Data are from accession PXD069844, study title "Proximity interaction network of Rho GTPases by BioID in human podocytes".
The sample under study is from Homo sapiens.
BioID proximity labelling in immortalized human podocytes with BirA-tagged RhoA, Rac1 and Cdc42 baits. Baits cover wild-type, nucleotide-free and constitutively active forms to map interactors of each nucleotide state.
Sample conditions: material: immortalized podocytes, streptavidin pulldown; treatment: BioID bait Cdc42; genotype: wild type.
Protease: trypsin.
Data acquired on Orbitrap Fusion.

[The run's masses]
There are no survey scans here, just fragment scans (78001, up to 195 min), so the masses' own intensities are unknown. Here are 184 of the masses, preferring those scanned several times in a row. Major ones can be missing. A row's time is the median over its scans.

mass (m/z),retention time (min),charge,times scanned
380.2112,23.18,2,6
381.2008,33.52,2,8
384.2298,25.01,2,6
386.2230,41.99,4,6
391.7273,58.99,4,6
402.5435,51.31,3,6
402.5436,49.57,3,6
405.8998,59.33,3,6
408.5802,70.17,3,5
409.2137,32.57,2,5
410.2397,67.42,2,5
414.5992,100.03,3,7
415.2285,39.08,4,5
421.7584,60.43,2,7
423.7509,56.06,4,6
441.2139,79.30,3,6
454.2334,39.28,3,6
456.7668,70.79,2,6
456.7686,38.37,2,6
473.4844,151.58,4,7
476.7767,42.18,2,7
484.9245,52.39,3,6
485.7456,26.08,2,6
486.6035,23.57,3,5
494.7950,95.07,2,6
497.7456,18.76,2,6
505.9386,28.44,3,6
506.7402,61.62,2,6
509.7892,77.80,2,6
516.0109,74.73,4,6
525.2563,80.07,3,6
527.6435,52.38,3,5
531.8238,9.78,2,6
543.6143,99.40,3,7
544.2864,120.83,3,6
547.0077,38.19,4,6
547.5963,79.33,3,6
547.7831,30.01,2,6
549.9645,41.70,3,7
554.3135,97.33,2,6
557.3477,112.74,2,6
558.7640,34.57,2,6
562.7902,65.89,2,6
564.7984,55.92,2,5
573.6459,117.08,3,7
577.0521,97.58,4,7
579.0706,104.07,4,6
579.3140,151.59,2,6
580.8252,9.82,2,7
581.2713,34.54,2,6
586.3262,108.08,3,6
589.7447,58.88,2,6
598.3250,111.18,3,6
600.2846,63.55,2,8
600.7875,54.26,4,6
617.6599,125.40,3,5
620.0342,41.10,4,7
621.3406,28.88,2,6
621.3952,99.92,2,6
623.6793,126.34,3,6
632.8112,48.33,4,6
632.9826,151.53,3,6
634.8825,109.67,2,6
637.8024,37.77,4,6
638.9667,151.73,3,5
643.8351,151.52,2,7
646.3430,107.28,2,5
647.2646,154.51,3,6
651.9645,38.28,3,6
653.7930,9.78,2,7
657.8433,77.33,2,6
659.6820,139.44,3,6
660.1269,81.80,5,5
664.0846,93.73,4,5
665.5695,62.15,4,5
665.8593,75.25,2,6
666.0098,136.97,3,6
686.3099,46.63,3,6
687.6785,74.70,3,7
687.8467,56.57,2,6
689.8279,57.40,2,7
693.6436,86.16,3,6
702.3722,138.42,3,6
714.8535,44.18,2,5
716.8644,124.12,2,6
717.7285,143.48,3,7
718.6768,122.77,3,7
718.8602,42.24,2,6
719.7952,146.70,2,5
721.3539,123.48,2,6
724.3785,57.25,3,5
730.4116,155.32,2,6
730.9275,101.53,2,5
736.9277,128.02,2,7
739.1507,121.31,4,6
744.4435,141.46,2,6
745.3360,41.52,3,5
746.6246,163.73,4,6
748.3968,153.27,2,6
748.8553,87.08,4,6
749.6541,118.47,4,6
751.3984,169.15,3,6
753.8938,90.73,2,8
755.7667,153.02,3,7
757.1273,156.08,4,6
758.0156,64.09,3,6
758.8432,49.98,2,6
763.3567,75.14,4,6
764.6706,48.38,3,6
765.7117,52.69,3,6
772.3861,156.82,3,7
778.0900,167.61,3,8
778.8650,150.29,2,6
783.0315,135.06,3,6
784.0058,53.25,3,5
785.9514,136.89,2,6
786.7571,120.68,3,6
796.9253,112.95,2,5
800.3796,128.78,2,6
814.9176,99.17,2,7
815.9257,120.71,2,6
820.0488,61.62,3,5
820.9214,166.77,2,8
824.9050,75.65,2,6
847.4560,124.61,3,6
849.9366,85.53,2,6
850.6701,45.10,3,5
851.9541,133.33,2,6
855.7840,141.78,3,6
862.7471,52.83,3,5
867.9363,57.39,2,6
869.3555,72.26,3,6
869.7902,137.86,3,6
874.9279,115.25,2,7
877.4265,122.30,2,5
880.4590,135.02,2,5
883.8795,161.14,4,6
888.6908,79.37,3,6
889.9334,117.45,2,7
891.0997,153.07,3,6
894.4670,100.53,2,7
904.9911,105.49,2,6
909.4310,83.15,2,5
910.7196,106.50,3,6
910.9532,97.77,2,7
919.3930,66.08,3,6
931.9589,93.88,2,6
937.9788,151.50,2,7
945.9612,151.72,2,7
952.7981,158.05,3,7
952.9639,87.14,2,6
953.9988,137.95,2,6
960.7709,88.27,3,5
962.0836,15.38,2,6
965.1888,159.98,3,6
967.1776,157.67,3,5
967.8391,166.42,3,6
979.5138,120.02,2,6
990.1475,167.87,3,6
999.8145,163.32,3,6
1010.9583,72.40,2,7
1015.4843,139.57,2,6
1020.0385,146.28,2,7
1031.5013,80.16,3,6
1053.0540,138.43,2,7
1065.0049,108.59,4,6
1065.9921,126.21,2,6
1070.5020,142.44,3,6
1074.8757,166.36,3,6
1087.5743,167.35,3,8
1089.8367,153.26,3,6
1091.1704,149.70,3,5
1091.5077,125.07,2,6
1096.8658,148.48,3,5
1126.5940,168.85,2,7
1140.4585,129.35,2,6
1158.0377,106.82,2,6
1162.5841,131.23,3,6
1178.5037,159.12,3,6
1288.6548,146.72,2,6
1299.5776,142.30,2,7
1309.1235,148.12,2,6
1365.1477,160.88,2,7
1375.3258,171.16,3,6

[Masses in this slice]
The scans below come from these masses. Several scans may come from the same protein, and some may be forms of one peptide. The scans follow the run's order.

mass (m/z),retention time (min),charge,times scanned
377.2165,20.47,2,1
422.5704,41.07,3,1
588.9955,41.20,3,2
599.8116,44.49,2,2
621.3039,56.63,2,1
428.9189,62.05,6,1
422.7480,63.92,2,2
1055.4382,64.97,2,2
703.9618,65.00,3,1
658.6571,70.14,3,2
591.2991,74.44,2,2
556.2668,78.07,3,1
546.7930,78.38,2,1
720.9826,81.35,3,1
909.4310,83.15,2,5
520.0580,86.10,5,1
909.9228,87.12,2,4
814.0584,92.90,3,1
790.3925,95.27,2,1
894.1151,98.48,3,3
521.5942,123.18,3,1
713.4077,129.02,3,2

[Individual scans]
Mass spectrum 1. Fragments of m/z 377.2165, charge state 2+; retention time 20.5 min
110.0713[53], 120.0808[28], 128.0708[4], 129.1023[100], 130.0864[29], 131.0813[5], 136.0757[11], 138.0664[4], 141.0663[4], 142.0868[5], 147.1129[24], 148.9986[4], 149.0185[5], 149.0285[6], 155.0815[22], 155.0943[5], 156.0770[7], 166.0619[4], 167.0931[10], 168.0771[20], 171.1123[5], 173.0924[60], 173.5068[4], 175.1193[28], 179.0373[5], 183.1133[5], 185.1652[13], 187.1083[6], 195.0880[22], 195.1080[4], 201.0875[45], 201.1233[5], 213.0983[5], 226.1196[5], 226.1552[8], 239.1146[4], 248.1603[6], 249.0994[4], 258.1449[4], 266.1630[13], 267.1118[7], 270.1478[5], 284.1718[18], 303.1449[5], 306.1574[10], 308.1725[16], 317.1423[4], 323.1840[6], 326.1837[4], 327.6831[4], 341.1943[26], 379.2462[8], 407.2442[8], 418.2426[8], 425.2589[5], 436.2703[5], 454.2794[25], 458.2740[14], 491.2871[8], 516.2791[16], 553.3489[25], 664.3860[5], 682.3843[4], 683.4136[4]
Shortlist:
- AEVLGHK 99%
Assignments:
y1: 147.1129
y2: 284.1718
y3: 341.1943
y4: 454.2794
y5: 553.3489
y6: 682.3843
b2: 201.0875
y1-H2O: 129.1023
y1-NH3: 130.0864
y2-H2O: 266.1630
y3-H2O: 323.1840
y4-H2O: 436.2703
y6-H2O: 664.3860
a2: 173.0924
int LGH: 308.1725
int VLGH: 407.2442
imm(H): 110.0713

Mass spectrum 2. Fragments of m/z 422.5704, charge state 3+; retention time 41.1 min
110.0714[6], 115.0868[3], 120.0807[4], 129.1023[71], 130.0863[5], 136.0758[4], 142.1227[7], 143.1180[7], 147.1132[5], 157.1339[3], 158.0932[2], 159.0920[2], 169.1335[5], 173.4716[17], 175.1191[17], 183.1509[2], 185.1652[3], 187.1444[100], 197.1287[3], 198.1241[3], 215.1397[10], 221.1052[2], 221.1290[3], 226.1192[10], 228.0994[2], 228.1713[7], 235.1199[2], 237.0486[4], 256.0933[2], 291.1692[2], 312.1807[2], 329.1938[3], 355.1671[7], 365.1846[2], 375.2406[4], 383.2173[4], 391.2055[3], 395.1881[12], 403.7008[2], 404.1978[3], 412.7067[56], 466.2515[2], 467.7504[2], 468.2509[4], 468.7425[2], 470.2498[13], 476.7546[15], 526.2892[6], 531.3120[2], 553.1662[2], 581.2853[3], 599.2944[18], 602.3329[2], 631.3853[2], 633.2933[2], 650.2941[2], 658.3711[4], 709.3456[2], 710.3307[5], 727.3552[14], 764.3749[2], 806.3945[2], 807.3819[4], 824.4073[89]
Shortlist:
- TIVKPQESAHR 99%
Assignments:
y1: 175.1191
y2: 312.1807
y3: 383.2173
y4: 470.2498
y5: 599.2944
y6: 727.3552
y7: 824.4073
y7^2: 412.7067
y8^2: 476.7546
y9^2: 526.2892
b2: 215.1397
y1-NH3: 158.0932
y5-H2O: 581.2853
y6-H2O: 709.3456
y6-NH3: 710.3307
y7-H2O: 806.3945
y7-NH3: 807.3819
y7-H2O^2: 403.7008
y7-NH3^2: 404.1978
y8-H2O^2: 467.7504
b2-H2O: 197.1287
a2: 187.1444
int PQ-CO: 198.1241
int PQ: 226.1192
int VK: 228.1713
int PQESAH: 650.2941
imm(H): 110.0714

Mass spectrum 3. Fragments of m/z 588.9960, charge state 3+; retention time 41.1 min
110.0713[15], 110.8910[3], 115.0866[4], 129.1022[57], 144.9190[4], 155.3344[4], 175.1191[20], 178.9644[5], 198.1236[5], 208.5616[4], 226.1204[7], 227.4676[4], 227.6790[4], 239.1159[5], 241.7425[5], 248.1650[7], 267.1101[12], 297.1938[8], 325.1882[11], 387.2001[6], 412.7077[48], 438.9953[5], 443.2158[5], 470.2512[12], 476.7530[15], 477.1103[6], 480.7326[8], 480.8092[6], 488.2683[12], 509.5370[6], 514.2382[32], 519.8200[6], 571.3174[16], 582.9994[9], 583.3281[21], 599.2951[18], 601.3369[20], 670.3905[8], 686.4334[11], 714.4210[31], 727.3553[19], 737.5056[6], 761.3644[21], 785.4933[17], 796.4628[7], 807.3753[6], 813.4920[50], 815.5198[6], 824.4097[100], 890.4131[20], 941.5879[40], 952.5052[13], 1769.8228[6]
Against scan 2, this peptide measures about 499.28 Da heavier. Recurring here: scan 2's y1, y4, y5, y6, y7, y7^2 and y8^2. Shifted by that mass: that scan's b2 to 714.4210 (b6 here).
Shortlist:
- RTEITIVKPQESAHR 99%
Assignments:
y1: 175.1191
y4: 470.2512
y5: 599.2951
y6: 727.3553
y7: 824.4097
y7^2: 412.7077
y8: 952.5052
y8^2: 476.7530
b3: 387.2001
b5: 601.3369
b6: 714.4210
b7: 813.4920
b8: 941.5879
b9^2: 519.8200
y7-NH3: 807.3753
b7-NH3: 796.4628
a7: 785.4933
precursor-H2O^3: 582.9994
precursor-NH3^3: 583.3281
int PQ-CO: 198.1236
int PQ: 226.1204
imm(H): 110.0713

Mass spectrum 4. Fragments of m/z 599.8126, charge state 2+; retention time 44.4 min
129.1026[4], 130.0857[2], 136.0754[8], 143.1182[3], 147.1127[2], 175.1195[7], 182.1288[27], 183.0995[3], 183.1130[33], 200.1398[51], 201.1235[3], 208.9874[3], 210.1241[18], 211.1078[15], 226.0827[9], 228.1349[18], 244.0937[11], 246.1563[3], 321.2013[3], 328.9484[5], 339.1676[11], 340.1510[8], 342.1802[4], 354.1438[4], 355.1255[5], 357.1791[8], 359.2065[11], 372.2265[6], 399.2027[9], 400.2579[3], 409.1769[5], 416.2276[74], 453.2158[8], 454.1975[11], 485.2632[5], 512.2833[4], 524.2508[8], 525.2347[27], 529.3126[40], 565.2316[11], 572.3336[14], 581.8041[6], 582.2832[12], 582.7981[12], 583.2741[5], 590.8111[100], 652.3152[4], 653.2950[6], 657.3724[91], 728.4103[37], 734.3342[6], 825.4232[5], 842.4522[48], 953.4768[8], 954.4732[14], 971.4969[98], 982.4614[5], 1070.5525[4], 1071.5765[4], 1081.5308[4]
Shortlist:
- QVENAGAIGPSR 99%
Assignments:
y1: 175.1195
y3: 359.2065
y4: 416.2276
y5: 529.3126
y7: 657.3724
y8: 728.4103
y9: 842.4522
y10: 971.4969
b2: 228.1349
b3: 357.1791
y3-NH3: 342.1802
y4-NH3: 399.2027
y5-NH3: 512.2833
y9-NH3: 825.4232
y10-H2O: 953.4768
y10-NH3: 954.4732
b2-H2O: 210.1241
b2-NH3: 211.1078
b3-H2O: 339.1676
b3-NH3: 340.1510
b4-H2O: 453.2158
b4-NH3: 454.1975
b5-H2O: 524.2508
b5-NH3: 525.2347
b7-H2O: 652.3152
b7-NH3: 653.2950
a2: 200.1398
precursor-H2O^2: 590.8111
int EN-H2O: 226.0827
int EN: 244.0937

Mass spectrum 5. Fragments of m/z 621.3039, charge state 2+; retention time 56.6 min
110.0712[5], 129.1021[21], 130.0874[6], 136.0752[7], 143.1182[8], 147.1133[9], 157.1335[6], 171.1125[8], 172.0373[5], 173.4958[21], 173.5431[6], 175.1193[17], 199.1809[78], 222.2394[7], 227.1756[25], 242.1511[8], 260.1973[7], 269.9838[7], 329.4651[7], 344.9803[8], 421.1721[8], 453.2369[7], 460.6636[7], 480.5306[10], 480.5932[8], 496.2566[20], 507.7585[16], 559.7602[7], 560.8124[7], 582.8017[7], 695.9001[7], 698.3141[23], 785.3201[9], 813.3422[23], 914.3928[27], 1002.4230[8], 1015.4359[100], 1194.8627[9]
Shortlist:
- LITTDSDGTYR 99%
Assignments:
y1: 175.1193
y4: 496.2566
y6: 698.3141
y7: 813.3422
y8: 914.3928
y9: 1015.4359
b2: 227.1756
a2: 199.1809
imm(Y): 136.0752

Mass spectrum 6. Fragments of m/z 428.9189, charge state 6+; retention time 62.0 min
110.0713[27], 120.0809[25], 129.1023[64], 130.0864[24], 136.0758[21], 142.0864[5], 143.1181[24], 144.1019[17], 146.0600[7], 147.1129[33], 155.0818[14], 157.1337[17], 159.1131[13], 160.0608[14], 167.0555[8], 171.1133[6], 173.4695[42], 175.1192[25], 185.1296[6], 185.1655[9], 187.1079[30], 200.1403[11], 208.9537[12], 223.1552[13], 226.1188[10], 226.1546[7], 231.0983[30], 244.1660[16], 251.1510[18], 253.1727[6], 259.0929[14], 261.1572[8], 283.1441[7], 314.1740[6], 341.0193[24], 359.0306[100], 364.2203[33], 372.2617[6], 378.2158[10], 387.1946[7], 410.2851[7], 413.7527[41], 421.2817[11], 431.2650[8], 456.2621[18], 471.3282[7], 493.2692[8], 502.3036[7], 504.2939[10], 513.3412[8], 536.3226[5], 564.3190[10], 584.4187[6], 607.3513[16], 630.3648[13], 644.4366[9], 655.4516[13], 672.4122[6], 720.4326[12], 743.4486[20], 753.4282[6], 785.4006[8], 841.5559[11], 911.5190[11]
Shortlist: no confident match

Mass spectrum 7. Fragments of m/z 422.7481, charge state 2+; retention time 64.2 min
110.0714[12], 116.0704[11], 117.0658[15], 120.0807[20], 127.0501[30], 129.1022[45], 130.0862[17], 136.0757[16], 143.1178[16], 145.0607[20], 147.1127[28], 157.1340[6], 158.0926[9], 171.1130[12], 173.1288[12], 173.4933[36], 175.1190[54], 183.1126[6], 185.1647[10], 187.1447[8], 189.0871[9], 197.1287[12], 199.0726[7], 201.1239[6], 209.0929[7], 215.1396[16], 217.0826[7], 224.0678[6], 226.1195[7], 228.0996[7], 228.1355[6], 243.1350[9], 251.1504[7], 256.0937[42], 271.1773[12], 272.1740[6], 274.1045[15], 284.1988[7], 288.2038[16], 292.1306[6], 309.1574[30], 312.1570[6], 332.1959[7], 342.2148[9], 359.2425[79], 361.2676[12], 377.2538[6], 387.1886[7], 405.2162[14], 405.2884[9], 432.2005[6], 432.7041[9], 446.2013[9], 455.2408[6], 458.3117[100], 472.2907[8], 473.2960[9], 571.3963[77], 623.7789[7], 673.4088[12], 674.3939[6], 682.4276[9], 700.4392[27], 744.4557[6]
Shortlist:
- GSELVALR 99%
Assignments:
y1: 175.1190
y2: 288.2038
y3: 359.2425
y4: 458.3117
y5: 571.3963
y6: 700.4392
b2: 145.0607
b3: 274.1045
b4: 387.1886
y1-NH3: 158.0926
y2-NH3: 271.1773
y3-NH3: 342.2148
y6-H2O: 682.4276
b2-H2O: 127.0501
b3-H2O: 256.0937
a2: 117.0658
int VA-CO: 143.1178
int VA: 171.1130
int SE-CO: 189.0871
int SE-H2O: 199.0726
int EL-CO: 215.1396
int SE: 217.0826
int EL: 243.1350
int LVA: 284.1988

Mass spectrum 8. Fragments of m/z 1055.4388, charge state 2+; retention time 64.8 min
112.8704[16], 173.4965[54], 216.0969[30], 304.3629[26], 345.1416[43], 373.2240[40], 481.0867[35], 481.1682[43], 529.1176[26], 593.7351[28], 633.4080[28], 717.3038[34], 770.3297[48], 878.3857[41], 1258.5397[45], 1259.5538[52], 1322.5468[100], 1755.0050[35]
Shortlist:
- SQEATEAAPSC[+58.0055]VGDM[+15.9949]ADTPR 90%
Assignments:
y3: 373.2240
y12: 1322.5468
b2: 216.0969
b3: 345.1416
b7: 717.3038
y12-CH4SO: 1258.5397
b8-H2O: 770.3297
y12-CH4SO M+1: 1259.5538

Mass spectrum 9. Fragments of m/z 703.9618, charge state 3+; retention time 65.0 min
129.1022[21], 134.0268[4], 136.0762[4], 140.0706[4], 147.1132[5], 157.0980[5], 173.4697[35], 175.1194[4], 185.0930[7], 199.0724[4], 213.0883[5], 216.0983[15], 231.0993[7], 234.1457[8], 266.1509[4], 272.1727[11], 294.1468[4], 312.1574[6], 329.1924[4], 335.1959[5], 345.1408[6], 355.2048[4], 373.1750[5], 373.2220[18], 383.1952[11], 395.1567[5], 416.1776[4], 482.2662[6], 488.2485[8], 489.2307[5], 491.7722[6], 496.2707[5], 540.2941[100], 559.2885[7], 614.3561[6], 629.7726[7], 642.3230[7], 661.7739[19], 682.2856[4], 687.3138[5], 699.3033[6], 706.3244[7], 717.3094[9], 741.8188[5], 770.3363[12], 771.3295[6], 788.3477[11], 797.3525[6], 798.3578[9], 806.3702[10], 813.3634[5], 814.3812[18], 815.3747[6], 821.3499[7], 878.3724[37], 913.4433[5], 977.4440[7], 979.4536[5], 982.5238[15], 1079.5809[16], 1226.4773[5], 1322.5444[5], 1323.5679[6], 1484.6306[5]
Same neutral mass as scan 8, at another charge and at about the same time. The peaks in common include that scan's b2, b3, b7, y3 and y12.
Shortlist:
- SQEATEAAPSC[+58.0055]VGDM[+15.9949]ADTPR 99%
Assignments:
y1: 175.1194
y2: 272.1727
y3: 373.2220
y4: 488.2485
y5: 559.2885
y6: 706.3244
y7: 821.3499
y8: 878.3724
y9: 977.4440
y9^2: 489.2307
y12: 1322.5444
y12^2: 661.7739
b2: 216.0983
b3: 345.1408
b4: 416.1776
b7: 717.3094
b8: 788.3477
y6-CH4SO: 642.3230
y9-CH4SO: 913.4433
y12-CH4SO^2: 629.7726
b2-NH3: 199.0724
b7-H2O: 699.3033
b8-H2O: 770.3363
b8-NH3: 771.3295
int ATEA: 373.1750

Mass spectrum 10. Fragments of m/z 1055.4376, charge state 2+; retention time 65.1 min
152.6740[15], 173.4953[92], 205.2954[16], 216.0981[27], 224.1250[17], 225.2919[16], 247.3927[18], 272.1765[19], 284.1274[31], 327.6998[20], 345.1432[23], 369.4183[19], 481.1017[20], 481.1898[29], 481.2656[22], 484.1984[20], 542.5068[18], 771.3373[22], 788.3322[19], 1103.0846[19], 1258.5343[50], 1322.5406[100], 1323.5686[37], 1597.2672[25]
Same precursor as scan 8 and at about the same time. The peaks in common include scan 8's b2, b3 and y12.
Shortlist:
- SQEATEAAPSC[+58.0055]VGDM[+15.9949]ADTPR 60%
Assignments:
y2: 272.1765
y12: 1322.5406
b2: 216.0981
b3: 345.1432
b8: 788.3322
y12-CH4SO: 1258.5343

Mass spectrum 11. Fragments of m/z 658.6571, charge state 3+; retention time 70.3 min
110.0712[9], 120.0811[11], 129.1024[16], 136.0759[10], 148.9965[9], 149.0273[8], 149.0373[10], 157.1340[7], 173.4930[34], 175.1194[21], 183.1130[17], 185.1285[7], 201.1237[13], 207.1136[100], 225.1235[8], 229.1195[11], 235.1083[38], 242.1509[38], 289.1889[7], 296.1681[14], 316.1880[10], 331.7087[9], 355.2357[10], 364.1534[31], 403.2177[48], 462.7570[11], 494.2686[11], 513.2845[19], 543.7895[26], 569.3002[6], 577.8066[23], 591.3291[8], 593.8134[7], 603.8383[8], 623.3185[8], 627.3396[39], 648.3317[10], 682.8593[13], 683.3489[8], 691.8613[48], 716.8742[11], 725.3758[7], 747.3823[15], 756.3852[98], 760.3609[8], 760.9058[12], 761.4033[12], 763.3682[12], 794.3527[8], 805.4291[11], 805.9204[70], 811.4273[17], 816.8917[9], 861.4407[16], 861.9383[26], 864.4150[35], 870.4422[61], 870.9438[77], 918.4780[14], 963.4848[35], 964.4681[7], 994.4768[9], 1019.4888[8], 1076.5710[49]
Shortlist:
- SFEVEEVETPNSTPPRR 99%
Assignments:
y1: 175.1194
y8^2: 462.7570
y9^2: 513.2845
y10^2: 577.8066
y11^2: 627.3396
y12^2: 691.8613
y13^2: 756.3852
y14^2: 805.9204
y15^2: 870.4422
b2: 235.1083
b3: 364.1534
y10-NH3^2: 569.3002
y12-H2O^2: 682.8593
y12-NH3^2: 683.3489
y13-H2O^2: 747.3823
y15-H2O^2: 861.4407
y15-NH3^2: 861.9383
a2: 207.1136
int EV-CO: 201.1237
int EV: 229.1195
imm(F): 120.0811
y15^2 M+1: 870.9438

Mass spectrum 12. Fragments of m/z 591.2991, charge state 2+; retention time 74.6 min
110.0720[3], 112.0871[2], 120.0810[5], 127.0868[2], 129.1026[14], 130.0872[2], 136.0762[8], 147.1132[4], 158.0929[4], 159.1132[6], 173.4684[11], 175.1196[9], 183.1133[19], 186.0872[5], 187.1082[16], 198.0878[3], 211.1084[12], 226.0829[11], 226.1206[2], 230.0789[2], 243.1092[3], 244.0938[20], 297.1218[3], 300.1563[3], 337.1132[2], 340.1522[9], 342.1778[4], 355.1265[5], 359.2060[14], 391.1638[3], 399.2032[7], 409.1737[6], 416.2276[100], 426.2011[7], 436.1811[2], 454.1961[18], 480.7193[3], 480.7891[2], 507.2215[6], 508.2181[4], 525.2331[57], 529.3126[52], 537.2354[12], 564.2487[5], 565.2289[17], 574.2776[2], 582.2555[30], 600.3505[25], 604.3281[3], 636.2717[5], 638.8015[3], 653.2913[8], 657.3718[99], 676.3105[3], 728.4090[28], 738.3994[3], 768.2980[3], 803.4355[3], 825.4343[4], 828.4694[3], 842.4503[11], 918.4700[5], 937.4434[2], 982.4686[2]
Against scan 4, this peptide measures about 17.03 Da lighter. Shared peaks include that scan's y1, y3, y4, y5, y7, y8 and y9. Shifted by that mass: scan 4's b2 to 211.1084, b3 to 340.1522.
Shortlist:
- [-17.0265]-QVENAGAIGPSR 99%
Assignments:
y1: 175.1196
y3: 359.2060
y4: 416.2276
y5: 529.3126
y6: 600.3505
y7: 657.3718
y8: 728.4090
y9: 842.4503
b2: 211.1084
b3: 340.1522
b4: 454.1961
b5: 525.2331
b6: 582.2555
b7: 653.2913
y1-NH3: 158.0929
y3-NH3: 342.1778
y4-NH3: 399.2032
b4-H2O: 436.1811
b5-H2O: 507.2215
b6-H2O: 564.2487
b6-NH3: 565.2289
b7-NH3: 636.2717
a2: 183.1133
a4: 426.2011
int NA: 186.0872
int EN-H2O: 226.0829
int NAG: 243.1092
int EN: 244.0938
imm(R-NH3): 112.0871

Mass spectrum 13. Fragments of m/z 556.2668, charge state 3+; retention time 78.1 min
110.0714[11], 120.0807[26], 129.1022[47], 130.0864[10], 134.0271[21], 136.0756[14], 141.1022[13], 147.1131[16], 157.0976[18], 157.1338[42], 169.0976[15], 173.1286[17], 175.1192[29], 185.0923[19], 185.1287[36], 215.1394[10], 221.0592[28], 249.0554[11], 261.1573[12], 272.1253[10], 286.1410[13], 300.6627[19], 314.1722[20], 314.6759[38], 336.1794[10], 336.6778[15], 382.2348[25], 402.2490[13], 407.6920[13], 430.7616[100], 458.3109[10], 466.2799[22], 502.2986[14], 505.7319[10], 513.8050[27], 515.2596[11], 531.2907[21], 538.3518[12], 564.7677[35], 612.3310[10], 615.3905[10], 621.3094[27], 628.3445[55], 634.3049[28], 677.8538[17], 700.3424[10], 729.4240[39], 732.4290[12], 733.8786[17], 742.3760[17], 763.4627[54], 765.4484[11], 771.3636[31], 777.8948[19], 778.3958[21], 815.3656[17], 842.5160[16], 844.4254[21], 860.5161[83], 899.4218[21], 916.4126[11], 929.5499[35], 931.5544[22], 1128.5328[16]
Shortlist:
- C[+58.0055]SDSDGLAPPQHLIR 90%
Assignments:
y1: 175.1192
y4: 538.3518
y6: 763.4627
y6^2: 382.2348
y7: 860.5161
y7^2: 430.7616
y8: 931.5544
y8^2: 466.2799
b2: 249.0554
a1: 134.0271
a2: 221.0592
int DGL: 286.1410
imm(H): 110.0714

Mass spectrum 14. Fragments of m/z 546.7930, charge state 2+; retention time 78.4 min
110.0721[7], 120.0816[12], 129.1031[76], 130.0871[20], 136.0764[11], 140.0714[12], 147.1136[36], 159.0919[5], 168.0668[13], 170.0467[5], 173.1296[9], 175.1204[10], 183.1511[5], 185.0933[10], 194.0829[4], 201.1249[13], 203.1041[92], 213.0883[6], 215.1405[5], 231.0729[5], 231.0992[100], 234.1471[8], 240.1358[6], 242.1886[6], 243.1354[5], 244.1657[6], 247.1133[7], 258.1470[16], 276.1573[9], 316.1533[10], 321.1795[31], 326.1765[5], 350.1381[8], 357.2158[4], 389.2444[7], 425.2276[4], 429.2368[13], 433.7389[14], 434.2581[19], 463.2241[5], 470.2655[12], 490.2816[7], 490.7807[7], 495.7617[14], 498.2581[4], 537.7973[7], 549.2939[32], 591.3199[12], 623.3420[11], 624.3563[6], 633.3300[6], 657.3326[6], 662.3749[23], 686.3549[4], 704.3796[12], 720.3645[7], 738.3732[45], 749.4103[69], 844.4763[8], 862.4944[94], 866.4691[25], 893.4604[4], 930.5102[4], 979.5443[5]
Shortlist:
- TELSIDISSK 99%
Assignments:
y1: 147.1136
y2: 234.1471
y3: 321.1795
y4: 434.2581
y5: 549.2939
y6: 662.3749
y7: 749.4103
y8: 862.4944
b2: 231.0992
y1-H2O: 129.1031
y1-NH3: 130.0871
y8-H2O: 844.4763
b2-H2O: 213.0883
b3-H2O: 326.1765
a2: 203.1041
precursor-H2O^2: 537.7973
int LS-CO: 173.1296
int LS: 201.1249
int EL-CO: 215.1405
int EL: 243.1354
int SID: 316.1533
int LSID: 429.2368

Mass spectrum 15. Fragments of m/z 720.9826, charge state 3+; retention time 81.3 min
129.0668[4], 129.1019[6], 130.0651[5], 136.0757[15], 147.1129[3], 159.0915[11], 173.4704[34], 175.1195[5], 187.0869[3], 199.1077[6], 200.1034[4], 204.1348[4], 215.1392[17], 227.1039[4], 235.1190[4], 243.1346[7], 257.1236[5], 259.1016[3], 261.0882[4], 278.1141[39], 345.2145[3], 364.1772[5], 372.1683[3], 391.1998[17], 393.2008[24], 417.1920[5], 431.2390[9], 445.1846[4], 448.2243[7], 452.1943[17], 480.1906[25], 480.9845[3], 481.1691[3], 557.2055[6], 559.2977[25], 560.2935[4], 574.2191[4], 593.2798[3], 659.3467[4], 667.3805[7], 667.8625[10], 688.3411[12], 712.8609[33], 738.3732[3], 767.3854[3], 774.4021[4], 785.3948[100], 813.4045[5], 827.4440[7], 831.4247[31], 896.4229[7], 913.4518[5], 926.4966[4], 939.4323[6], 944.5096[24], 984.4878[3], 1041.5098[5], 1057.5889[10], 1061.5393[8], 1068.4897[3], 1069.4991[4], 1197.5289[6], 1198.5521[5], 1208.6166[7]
Shortlist:
- SGNWESSEGWGAQPEGAGAQR 99%
Assignments:
y1: 175.1195
y4: 431.2390
y6: 559.2977
y7: 688.3411
y8: 785.3948
y8^2: 393.2008
y9: 913.4518
y10: 984.4878
y11: 1041.5098
b3: 259.1016
b4: 445.1846
y8-H2O: 767.3854
y9-NH3: 896.4229
y9-H2O^2: 448.2243
b5-NH3: 557.2055
a4: 417.1920
int AGA: 200.1034
int GAQ: 257.1236
int GWGA: 372.1683
imm(W): 159.0915

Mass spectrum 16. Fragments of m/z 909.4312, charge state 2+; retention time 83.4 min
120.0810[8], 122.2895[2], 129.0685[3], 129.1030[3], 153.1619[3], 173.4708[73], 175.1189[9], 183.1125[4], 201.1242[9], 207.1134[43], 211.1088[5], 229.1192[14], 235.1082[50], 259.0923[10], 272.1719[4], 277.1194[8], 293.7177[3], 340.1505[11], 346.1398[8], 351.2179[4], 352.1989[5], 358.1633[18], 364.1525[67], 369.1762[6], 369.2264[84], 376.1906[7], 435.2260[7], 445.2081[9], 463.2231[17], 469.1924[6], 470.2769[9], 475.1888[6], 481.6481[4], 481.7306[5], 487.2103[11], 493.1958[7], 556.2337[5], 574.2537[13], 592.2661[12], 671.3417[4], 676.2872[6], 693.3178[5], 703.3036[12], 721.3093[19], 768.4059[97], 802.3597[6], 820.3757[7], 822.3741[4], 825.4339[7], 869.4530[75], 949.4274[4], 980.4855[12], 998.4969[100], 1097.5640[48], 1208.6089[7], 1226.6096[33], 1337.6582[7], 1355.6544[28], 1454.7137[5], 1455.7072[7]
Against scan 11, the neutral mass is about 156.10 Da lighter. Recurring here: scan 11's b2, b3 and y1. Moved by the same mass, divided by the ion's charge: scan 11's y9^2 to 435.2260 (y8^2 here).
Shortlist:
- SFEVEEVETPNSTPPR 99%
Assignments:
y1: 175.1189
y2: 272.1719
y3: 369.2264
y4: 470.2769
y6: 671.3417
y7: 768.4059
y8: 869.4530
y8^2: 435.2260
y9: 998.4969
y10: 1097.5640
y11: 1226.6096
y12: 1355.6544
y13: 1454.7137
b2: 235.1082
b3: 364.1525
b4: 463.2231
b5: 592.2661
b6: 721.3093
b7: 820.3757
b8: 949.4274
y3-H2O: 351.2179
y3-NH3: 352.1989
y9-H2O: 980.4855
y11-H2O: 1208.6089
y12-H2O: 1337.6582
b3-H2O: 346.1398
b4-H2O: 445.2081
b5-H2O: 574.2537
b6-H2O: 703.3036
b7-H2O: 802.3597
a2: 207.1134
a6: 693.3178
int EV-CO: 201.1242
int EV-H2O: 211.1088
int EV: 229.1192
int EE: 259.0923
int FE: 277.1194
int EVE-H2O: 340.1505
int EVE: 358.1633
int FEV: 376.1906
int EVEE: 487.2103
imm(F): 120.0810
y13 M+1: 1455.7072

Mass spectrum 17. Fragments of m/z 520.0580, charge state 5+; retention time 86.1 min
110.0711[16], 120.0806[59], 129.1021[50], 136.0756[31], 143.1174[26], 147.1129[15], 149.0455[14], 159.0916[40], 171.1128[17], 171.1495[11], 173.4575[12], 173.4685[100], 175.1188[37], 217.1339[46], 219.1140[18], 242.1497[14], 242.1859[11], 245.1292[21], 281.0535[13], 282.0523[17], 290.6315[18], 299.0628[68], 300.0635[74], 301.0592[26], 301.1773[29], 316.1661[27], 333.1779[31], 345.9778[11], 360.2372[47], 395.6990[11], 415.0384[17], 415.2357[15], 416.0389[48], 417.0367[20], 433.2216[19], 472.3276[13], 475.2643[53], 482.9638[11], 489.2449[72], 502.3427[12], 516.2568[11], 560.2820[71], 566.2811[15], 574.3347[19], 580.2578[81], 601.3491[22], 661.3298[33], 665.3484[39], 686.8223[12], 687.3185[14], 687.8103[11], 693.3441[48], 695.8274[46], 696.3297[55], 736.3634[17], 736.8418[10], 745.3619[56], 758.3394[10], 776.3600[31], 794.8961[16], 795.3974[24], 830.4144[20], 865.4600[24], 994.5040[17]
Shortlist:
- FREM[+15.9949]IPFAVVGSDHEYQVN[+0.9840]GKR 99%
Assignments:
y1: 175.1188
y3: 360.2372
y4: 475.2643
y4^3: 159.0916
y5: 574.3347
y7: 865.4600
y8: 994.5040
y9^2: 566.2811
y12^2: 695.8274
y13^2: 745.3619
y14^2: 794.8961
y15^2: 830.4144
b3: 433.2216
b4: 580.2578
b4^2: 290.6315
b5: 693.3441
b6^2: 395.6990
y8-NH3^2: 489.2449
y12-H2O^2: 686.8223
y12-NH3^2: 687.3185
y13-H2O^2: 736.3634
y13-NH3^2: 736.8418
b4-CH4SO: 516.2568
a5: 665.3484
int AV-CO: 143.1174
int AV: 171.1128
int PF-CO: 217.1339
int FA: 219.1140
int PF: 245.1292
int PFA: 316.1661
int PFAV: 415.2357
imm(H): 110.0711
imm(F): 120.0806
imm(Y): 136.0756
y12^2 M+1: 696.3297
y14^2 M+1: 795.3974

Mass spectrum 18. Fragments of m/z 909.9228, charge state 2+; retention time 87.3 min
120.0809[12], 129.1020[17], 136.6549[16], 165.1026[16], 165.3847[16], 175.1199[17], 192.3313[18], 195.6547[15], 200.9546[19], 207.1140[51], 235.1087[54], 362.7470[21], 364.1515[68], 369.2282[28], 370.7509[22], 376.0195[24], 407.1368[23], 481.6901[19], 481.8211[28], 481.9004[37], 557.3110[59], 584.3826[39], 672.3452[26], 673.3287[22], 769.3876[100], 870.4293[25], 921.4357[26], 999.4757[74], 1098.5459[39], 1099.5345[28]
Compared with scan 16, the neutral mass is about 0.98 Da heavier. The peaks in common include that scan's b2, b3, y1 and y3. Moved by the same mass: scan 16's y7 to 769.3876, y8 to 870.4293, y9 to 999.4757, y10 to 1098.5459.
Shortlist:
- SFEVEEVETPN[+0.9840]STPPR 98%
Assignments:
y1: 175.1199
y3: 369.2282
y5: 557.3110
y7: 769.3876
y8: 870.4293
y9: 999.4757
y10: 1098.5459
b2: 235.1087
b3: 364.1515
a2: 207.1140
imm(F): 120.0809

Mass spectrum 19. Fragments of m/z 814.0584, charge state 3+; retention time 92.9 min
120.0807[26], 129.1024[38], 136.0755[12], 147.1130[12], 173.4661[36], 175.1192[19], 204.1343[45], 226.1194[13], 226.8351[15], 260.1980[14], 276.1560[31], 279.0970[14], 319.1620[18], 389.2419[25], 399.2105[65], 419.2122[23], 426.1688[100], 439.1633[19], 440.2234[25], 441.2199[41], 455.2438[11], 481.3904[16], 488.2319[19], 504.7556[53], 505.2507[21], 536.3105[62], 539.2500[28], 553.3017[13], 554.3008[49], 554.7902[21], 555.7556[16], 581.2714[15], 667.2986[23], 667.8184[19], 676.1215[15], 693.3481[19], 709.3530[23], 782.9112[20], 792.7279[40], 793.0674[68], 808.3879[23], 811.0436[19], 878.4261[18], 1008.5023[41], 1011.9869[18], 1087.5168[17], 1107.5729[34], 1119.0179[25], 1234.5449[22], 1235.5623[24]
Relative to scan 17, this peptide measures about 156.10 Da lighter. The peaks in common include that scan's b5. Moved by the same mass, divided by the ion's charge: that scan's y3 to 204.1343 (y2 here), y4 to 319.1620 (y3 here), y7 to 709.3530 (y6 here), y9^2 to 488.2319 (y8^2 here), y13^2 to 667.2986 (y12^2 here).
Shortlist:
- FREM[+15.9949]IPFAVVGSDHEYQVN[+0.9840]GK 99%
Assignments:
y1: 147.1130
y2: 204.1343
y3: 319.1620
y6: 709.3530
y8^2: 488.2319
y11: 1234.5449
y12^2: 667.2986
b5: 693.3481
b8: 1008.5023
b8^2: 504.7556
b9: 1107.5729
b17^2: 1011.9869
b19^2: 1119.0179
y1-H2O: 129.1024
precursor-CH4SO^3: 792.7279
precursor-NH3^3: 808.3879
int M[+15.9949]IPF: 505.2507
imm(F): 120.0807
imm(Y): 136.0755
precursor-CH4SO^3 M+1: 793.0674

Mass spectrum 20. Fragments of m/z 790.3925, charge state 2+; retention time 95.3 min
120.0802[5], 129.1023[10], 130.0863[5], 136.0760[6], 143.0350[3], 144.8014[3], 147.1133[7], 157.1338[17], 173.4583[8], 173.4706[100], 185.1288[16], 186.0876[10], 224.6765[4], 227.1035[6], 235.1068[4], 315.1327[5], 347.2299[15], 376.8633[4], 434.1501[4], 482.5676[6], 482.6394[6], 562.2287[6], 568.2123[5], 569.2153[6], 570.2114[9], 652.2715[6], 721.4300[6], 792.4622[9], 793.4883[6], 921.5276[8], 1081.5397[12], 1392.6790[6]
Shortlist:
- AIANEC[+58.0055]QANFISIK 90%
Assignments:
y1: 147.1133
y3: 347.2299
y6: 721.4300
y7: 792.4622
y9: 1081.5397
b2: 185.1288
y1-H2O: 129.1023
y1-NH3: 130.0863
a2: 157.1338
int ANE: 315.1327
imm(F): 120.0802

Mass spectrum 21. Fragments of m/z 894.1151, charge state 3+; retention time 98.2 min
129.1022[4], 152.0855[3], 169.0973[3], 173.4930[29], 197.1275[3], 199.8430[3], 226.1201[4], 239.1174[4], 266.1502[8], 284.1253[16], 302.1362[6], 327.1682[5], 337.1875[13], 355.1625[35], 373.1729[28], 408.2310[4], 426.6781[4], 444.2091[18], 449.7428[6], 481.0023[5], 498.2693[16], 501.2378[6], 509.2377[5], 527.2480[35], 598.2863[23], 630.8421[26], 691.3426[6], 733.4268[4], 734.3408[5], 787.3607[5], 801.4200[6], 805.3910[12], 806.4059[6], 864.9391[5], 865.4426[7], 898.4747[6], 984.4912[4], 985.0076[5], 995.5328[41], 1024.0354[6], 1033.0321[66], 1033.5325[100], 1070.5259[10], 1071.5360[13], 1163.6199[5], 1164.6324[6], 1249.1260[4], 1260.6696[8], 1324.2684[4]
Shortlist:
- [+42.0106]-SATAATAPPAAPAGEGGPPAPPPNLTSNR 90%
Assignments:
y7: 801.4200
y8: 898.4747
y8^2: 449.7428
y9: 995.5328
y9^2: 498.2693
y11: 1163.6199
y12: 1260.6696
y12^2: 630.8421
y18^2: 864.9391
y21^2: 984.4912
y22^2: 1033.0321
b3: 302.1362
b4: 373.1729
b5: 444.2091
y22-H2O^2: 1024.0354
b3-H2O: 284.1253
b4-H2O: 355.1625
b6-H2O: 527.2480
b7-H2O: 598.2863
int AP: 169.0973
int PAG: 226.1201
int APP: 266.1502
int APPA: 337.1875
y18^2 M+1: 865.4426
y22^2 M+1: 1033.5325
y11 M+1: 1164.6324

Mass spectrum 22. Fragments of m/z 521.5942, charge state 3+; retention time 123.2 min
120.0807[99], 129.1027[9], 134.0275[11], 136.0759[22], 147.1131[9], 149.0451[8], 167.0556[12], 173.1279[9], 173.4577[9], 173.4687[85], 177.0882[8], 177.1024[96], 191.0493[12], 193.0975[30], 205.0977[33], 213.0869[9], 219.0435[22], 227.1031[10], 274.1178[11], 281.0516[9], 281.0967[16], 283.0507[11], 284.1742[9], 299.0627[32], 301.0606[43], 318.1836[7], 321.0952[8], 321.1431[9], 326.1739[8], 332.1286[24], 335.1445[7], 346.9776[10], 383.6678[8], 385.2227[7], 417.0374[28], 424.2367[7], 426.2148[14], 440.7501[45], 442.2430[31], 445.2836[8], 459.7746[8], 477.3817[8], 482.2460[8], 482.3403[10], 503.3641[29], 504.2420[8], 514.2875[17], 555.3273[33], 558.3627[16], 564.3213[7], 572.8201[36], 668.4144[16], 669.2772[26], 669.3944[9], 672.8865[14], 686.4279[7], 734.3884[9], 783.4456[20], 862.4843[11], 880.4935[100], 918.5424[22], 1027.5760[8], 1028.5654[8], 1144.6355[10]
Shortlist:
- GFLGC[+58.0055]FPDIIGTHK 99%
Assignments:
y1: 147.1131
y2: 284.1742
y3: 385.2227
y4: 442.2430
y5: 555.3273
y6: 668.4144
y7: 783.4456
y8: 880.4935
y8^2: 440.7501
y9: 1027.5760
y9^2: 514.2875
b2: 205.0977
b3: 318.1836
y1-H2O: 129.1027
y4-H2O: 424.2367
y8-H2O: 862.4843
a2: 177.1024
int GC[+58.0055]-CO: 191.0493
int PD: 213.0869
int GC[+58.0055]: 219.0435
int PDI: 326.1739
int LGC[+58.0055]: 332.1286
imm(F): 120.0807

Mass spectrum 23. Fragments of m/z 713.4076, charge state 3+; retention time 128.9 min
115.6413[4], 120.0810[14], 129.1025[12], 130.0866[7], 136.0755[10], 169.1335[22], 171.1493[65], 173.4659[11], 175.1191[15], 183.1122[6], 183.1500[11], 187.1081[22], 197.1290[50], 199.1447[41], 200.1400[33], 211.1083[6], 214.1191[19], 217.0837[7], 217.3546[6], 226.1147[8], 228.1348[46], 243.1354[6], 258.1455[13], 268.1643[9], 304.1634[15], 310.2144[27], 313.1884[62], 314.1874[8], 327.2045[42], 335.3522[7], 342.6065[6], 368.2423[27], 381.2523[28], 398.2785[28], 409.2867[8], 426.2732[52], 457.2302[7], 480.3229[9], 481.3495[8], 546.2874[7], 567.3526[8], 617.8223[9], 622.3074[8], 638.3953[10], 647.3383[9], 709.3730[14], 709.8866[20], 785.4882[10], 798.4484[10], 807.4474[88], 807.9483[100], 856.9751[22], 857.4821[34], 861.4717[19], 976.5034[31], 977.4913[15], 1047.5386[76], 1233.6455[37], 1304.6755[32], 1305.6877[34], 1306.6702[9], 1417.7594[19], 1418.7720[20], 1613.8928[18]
Shortlist:
- VVNIVPVIAK[+58.0055]ADTLTLEER 75%
Assignments:
y1: 175.1191
y2: 304.1634
y4: 546.2874
y5: 647.3383
y7: 861.4717
y8: 976.5034
y9: 1047.5386
y10: 1233.6455
y11: 1304.6755
y12: 1417.7594
y14: 1613.8928
y14^2: 807.4474
y15^2: 856.9751
b2: 199.1447
b3: 313.1884
b4: 426.2732
y14-H2O^2: 798.4484
a2: 171.1493
a4: 398.2785
int VP-CO: 169.1335
int VP: 197.1290
int NI-CO: 200.1400
int VN: 214.1191
int DT: 217.0837
int NI: 228.1348
int LE: 243.1354
int AK[+58.0055]: 258.1455
int IVP: 310.2144
int VNI: 327.2045
int PVIA: 381.2523
int PVIAK[+58.0055]: 567.3526
y14^2 M+1: 807.9483
y15^2 M+1: 857.4821
y11 M+1: 1305.6877
y12 M+1: 1418.7720

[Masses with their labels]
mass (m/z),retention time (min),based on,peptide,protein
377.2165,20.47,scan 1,AEVLGHK,SEPTIN9
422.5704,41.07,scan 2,TIVKPQESAHR,SEPTIN9
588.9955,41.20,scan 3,RTEITIVKPQESAHR,SEPTIN9
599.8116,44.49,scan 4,QVENAGAIGPSR,SEPTIN9
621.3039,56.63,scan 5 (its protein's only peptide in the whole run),LITTDSDGTYR,KIAA1549 (rests on one peptide)
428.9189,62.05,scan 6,no label,-
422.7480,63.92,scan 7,GSELVALR,LZTS2
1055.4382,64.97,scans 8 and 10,SQEATEAAPSC[+58.0055]VGDM[+15.9949]ADTPR,SEPTIN9
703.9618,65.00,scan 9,SQEATEAAPSC[+58.0055]VGDM[+15.9949]ADTPR,SEPTIN9
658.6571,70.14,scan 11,SFEVEEVETPNSTPPRR,SEPTIN9
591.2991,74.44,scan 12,[-17.0265]-QVENAGAIGPSR,SEPTIN9
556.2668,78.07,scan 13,C[+58.0055]SDSDGLAPPQHLIR,TP53
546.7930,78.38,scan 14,TELSIDISSK,SEPTIN9
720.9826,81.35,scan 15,SGNWESSEGWGAQPEGAGAQR,SNX9
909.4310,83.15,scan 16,SFEVEEVETPNSTPPR,SEPTIN9
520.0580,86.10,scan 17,FREM[+15.9949]IPFAVVGSDHEYQVN[+0.9840]GKR,SEPTIN9
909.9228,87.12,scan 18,SFEVEEVETPN[+0.9840]STPPR,SEPTIN9
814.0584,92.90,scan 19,FREM[+15.9949]IPFAVVGSDHEYQVN[+0.9840]GK,SEPTIN9
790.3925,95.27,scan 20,AIANEC[+58.0055]QANFISIK,VCP
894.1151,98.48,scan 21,[+42.0106]-SATAATAPPAAPAGEGGPPAPPPNLTSNR,VAMP2
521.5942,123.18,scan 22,GFLGC[+58.0055]FPDIIGTHK,SNX9
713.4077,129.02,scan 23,VVNIVPVIAK[+58.0055]ADTLTLEER (uncertain),"SEPTIN9, if the peptide is right"

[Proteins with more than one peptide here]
- Scans 1, 2, 3, 4, 8, 9, 11, 12, 14, 16, 17, 18 and 19: 10 peptides of Septin-9 (SEPTIN9, Q9UHD8). These scans cover residues 30-46, 108-129, 135-141, 149-163, 238-257 and 491-512 of its 586 residues. Scans 10 and 23 may belong here too.
- Scans 15 and 22: 2 peptides of Sorting nexin-9 (SNX9, Q9Y5X1). These scans cover residues 116-136 and 498-511 of its 595 residues.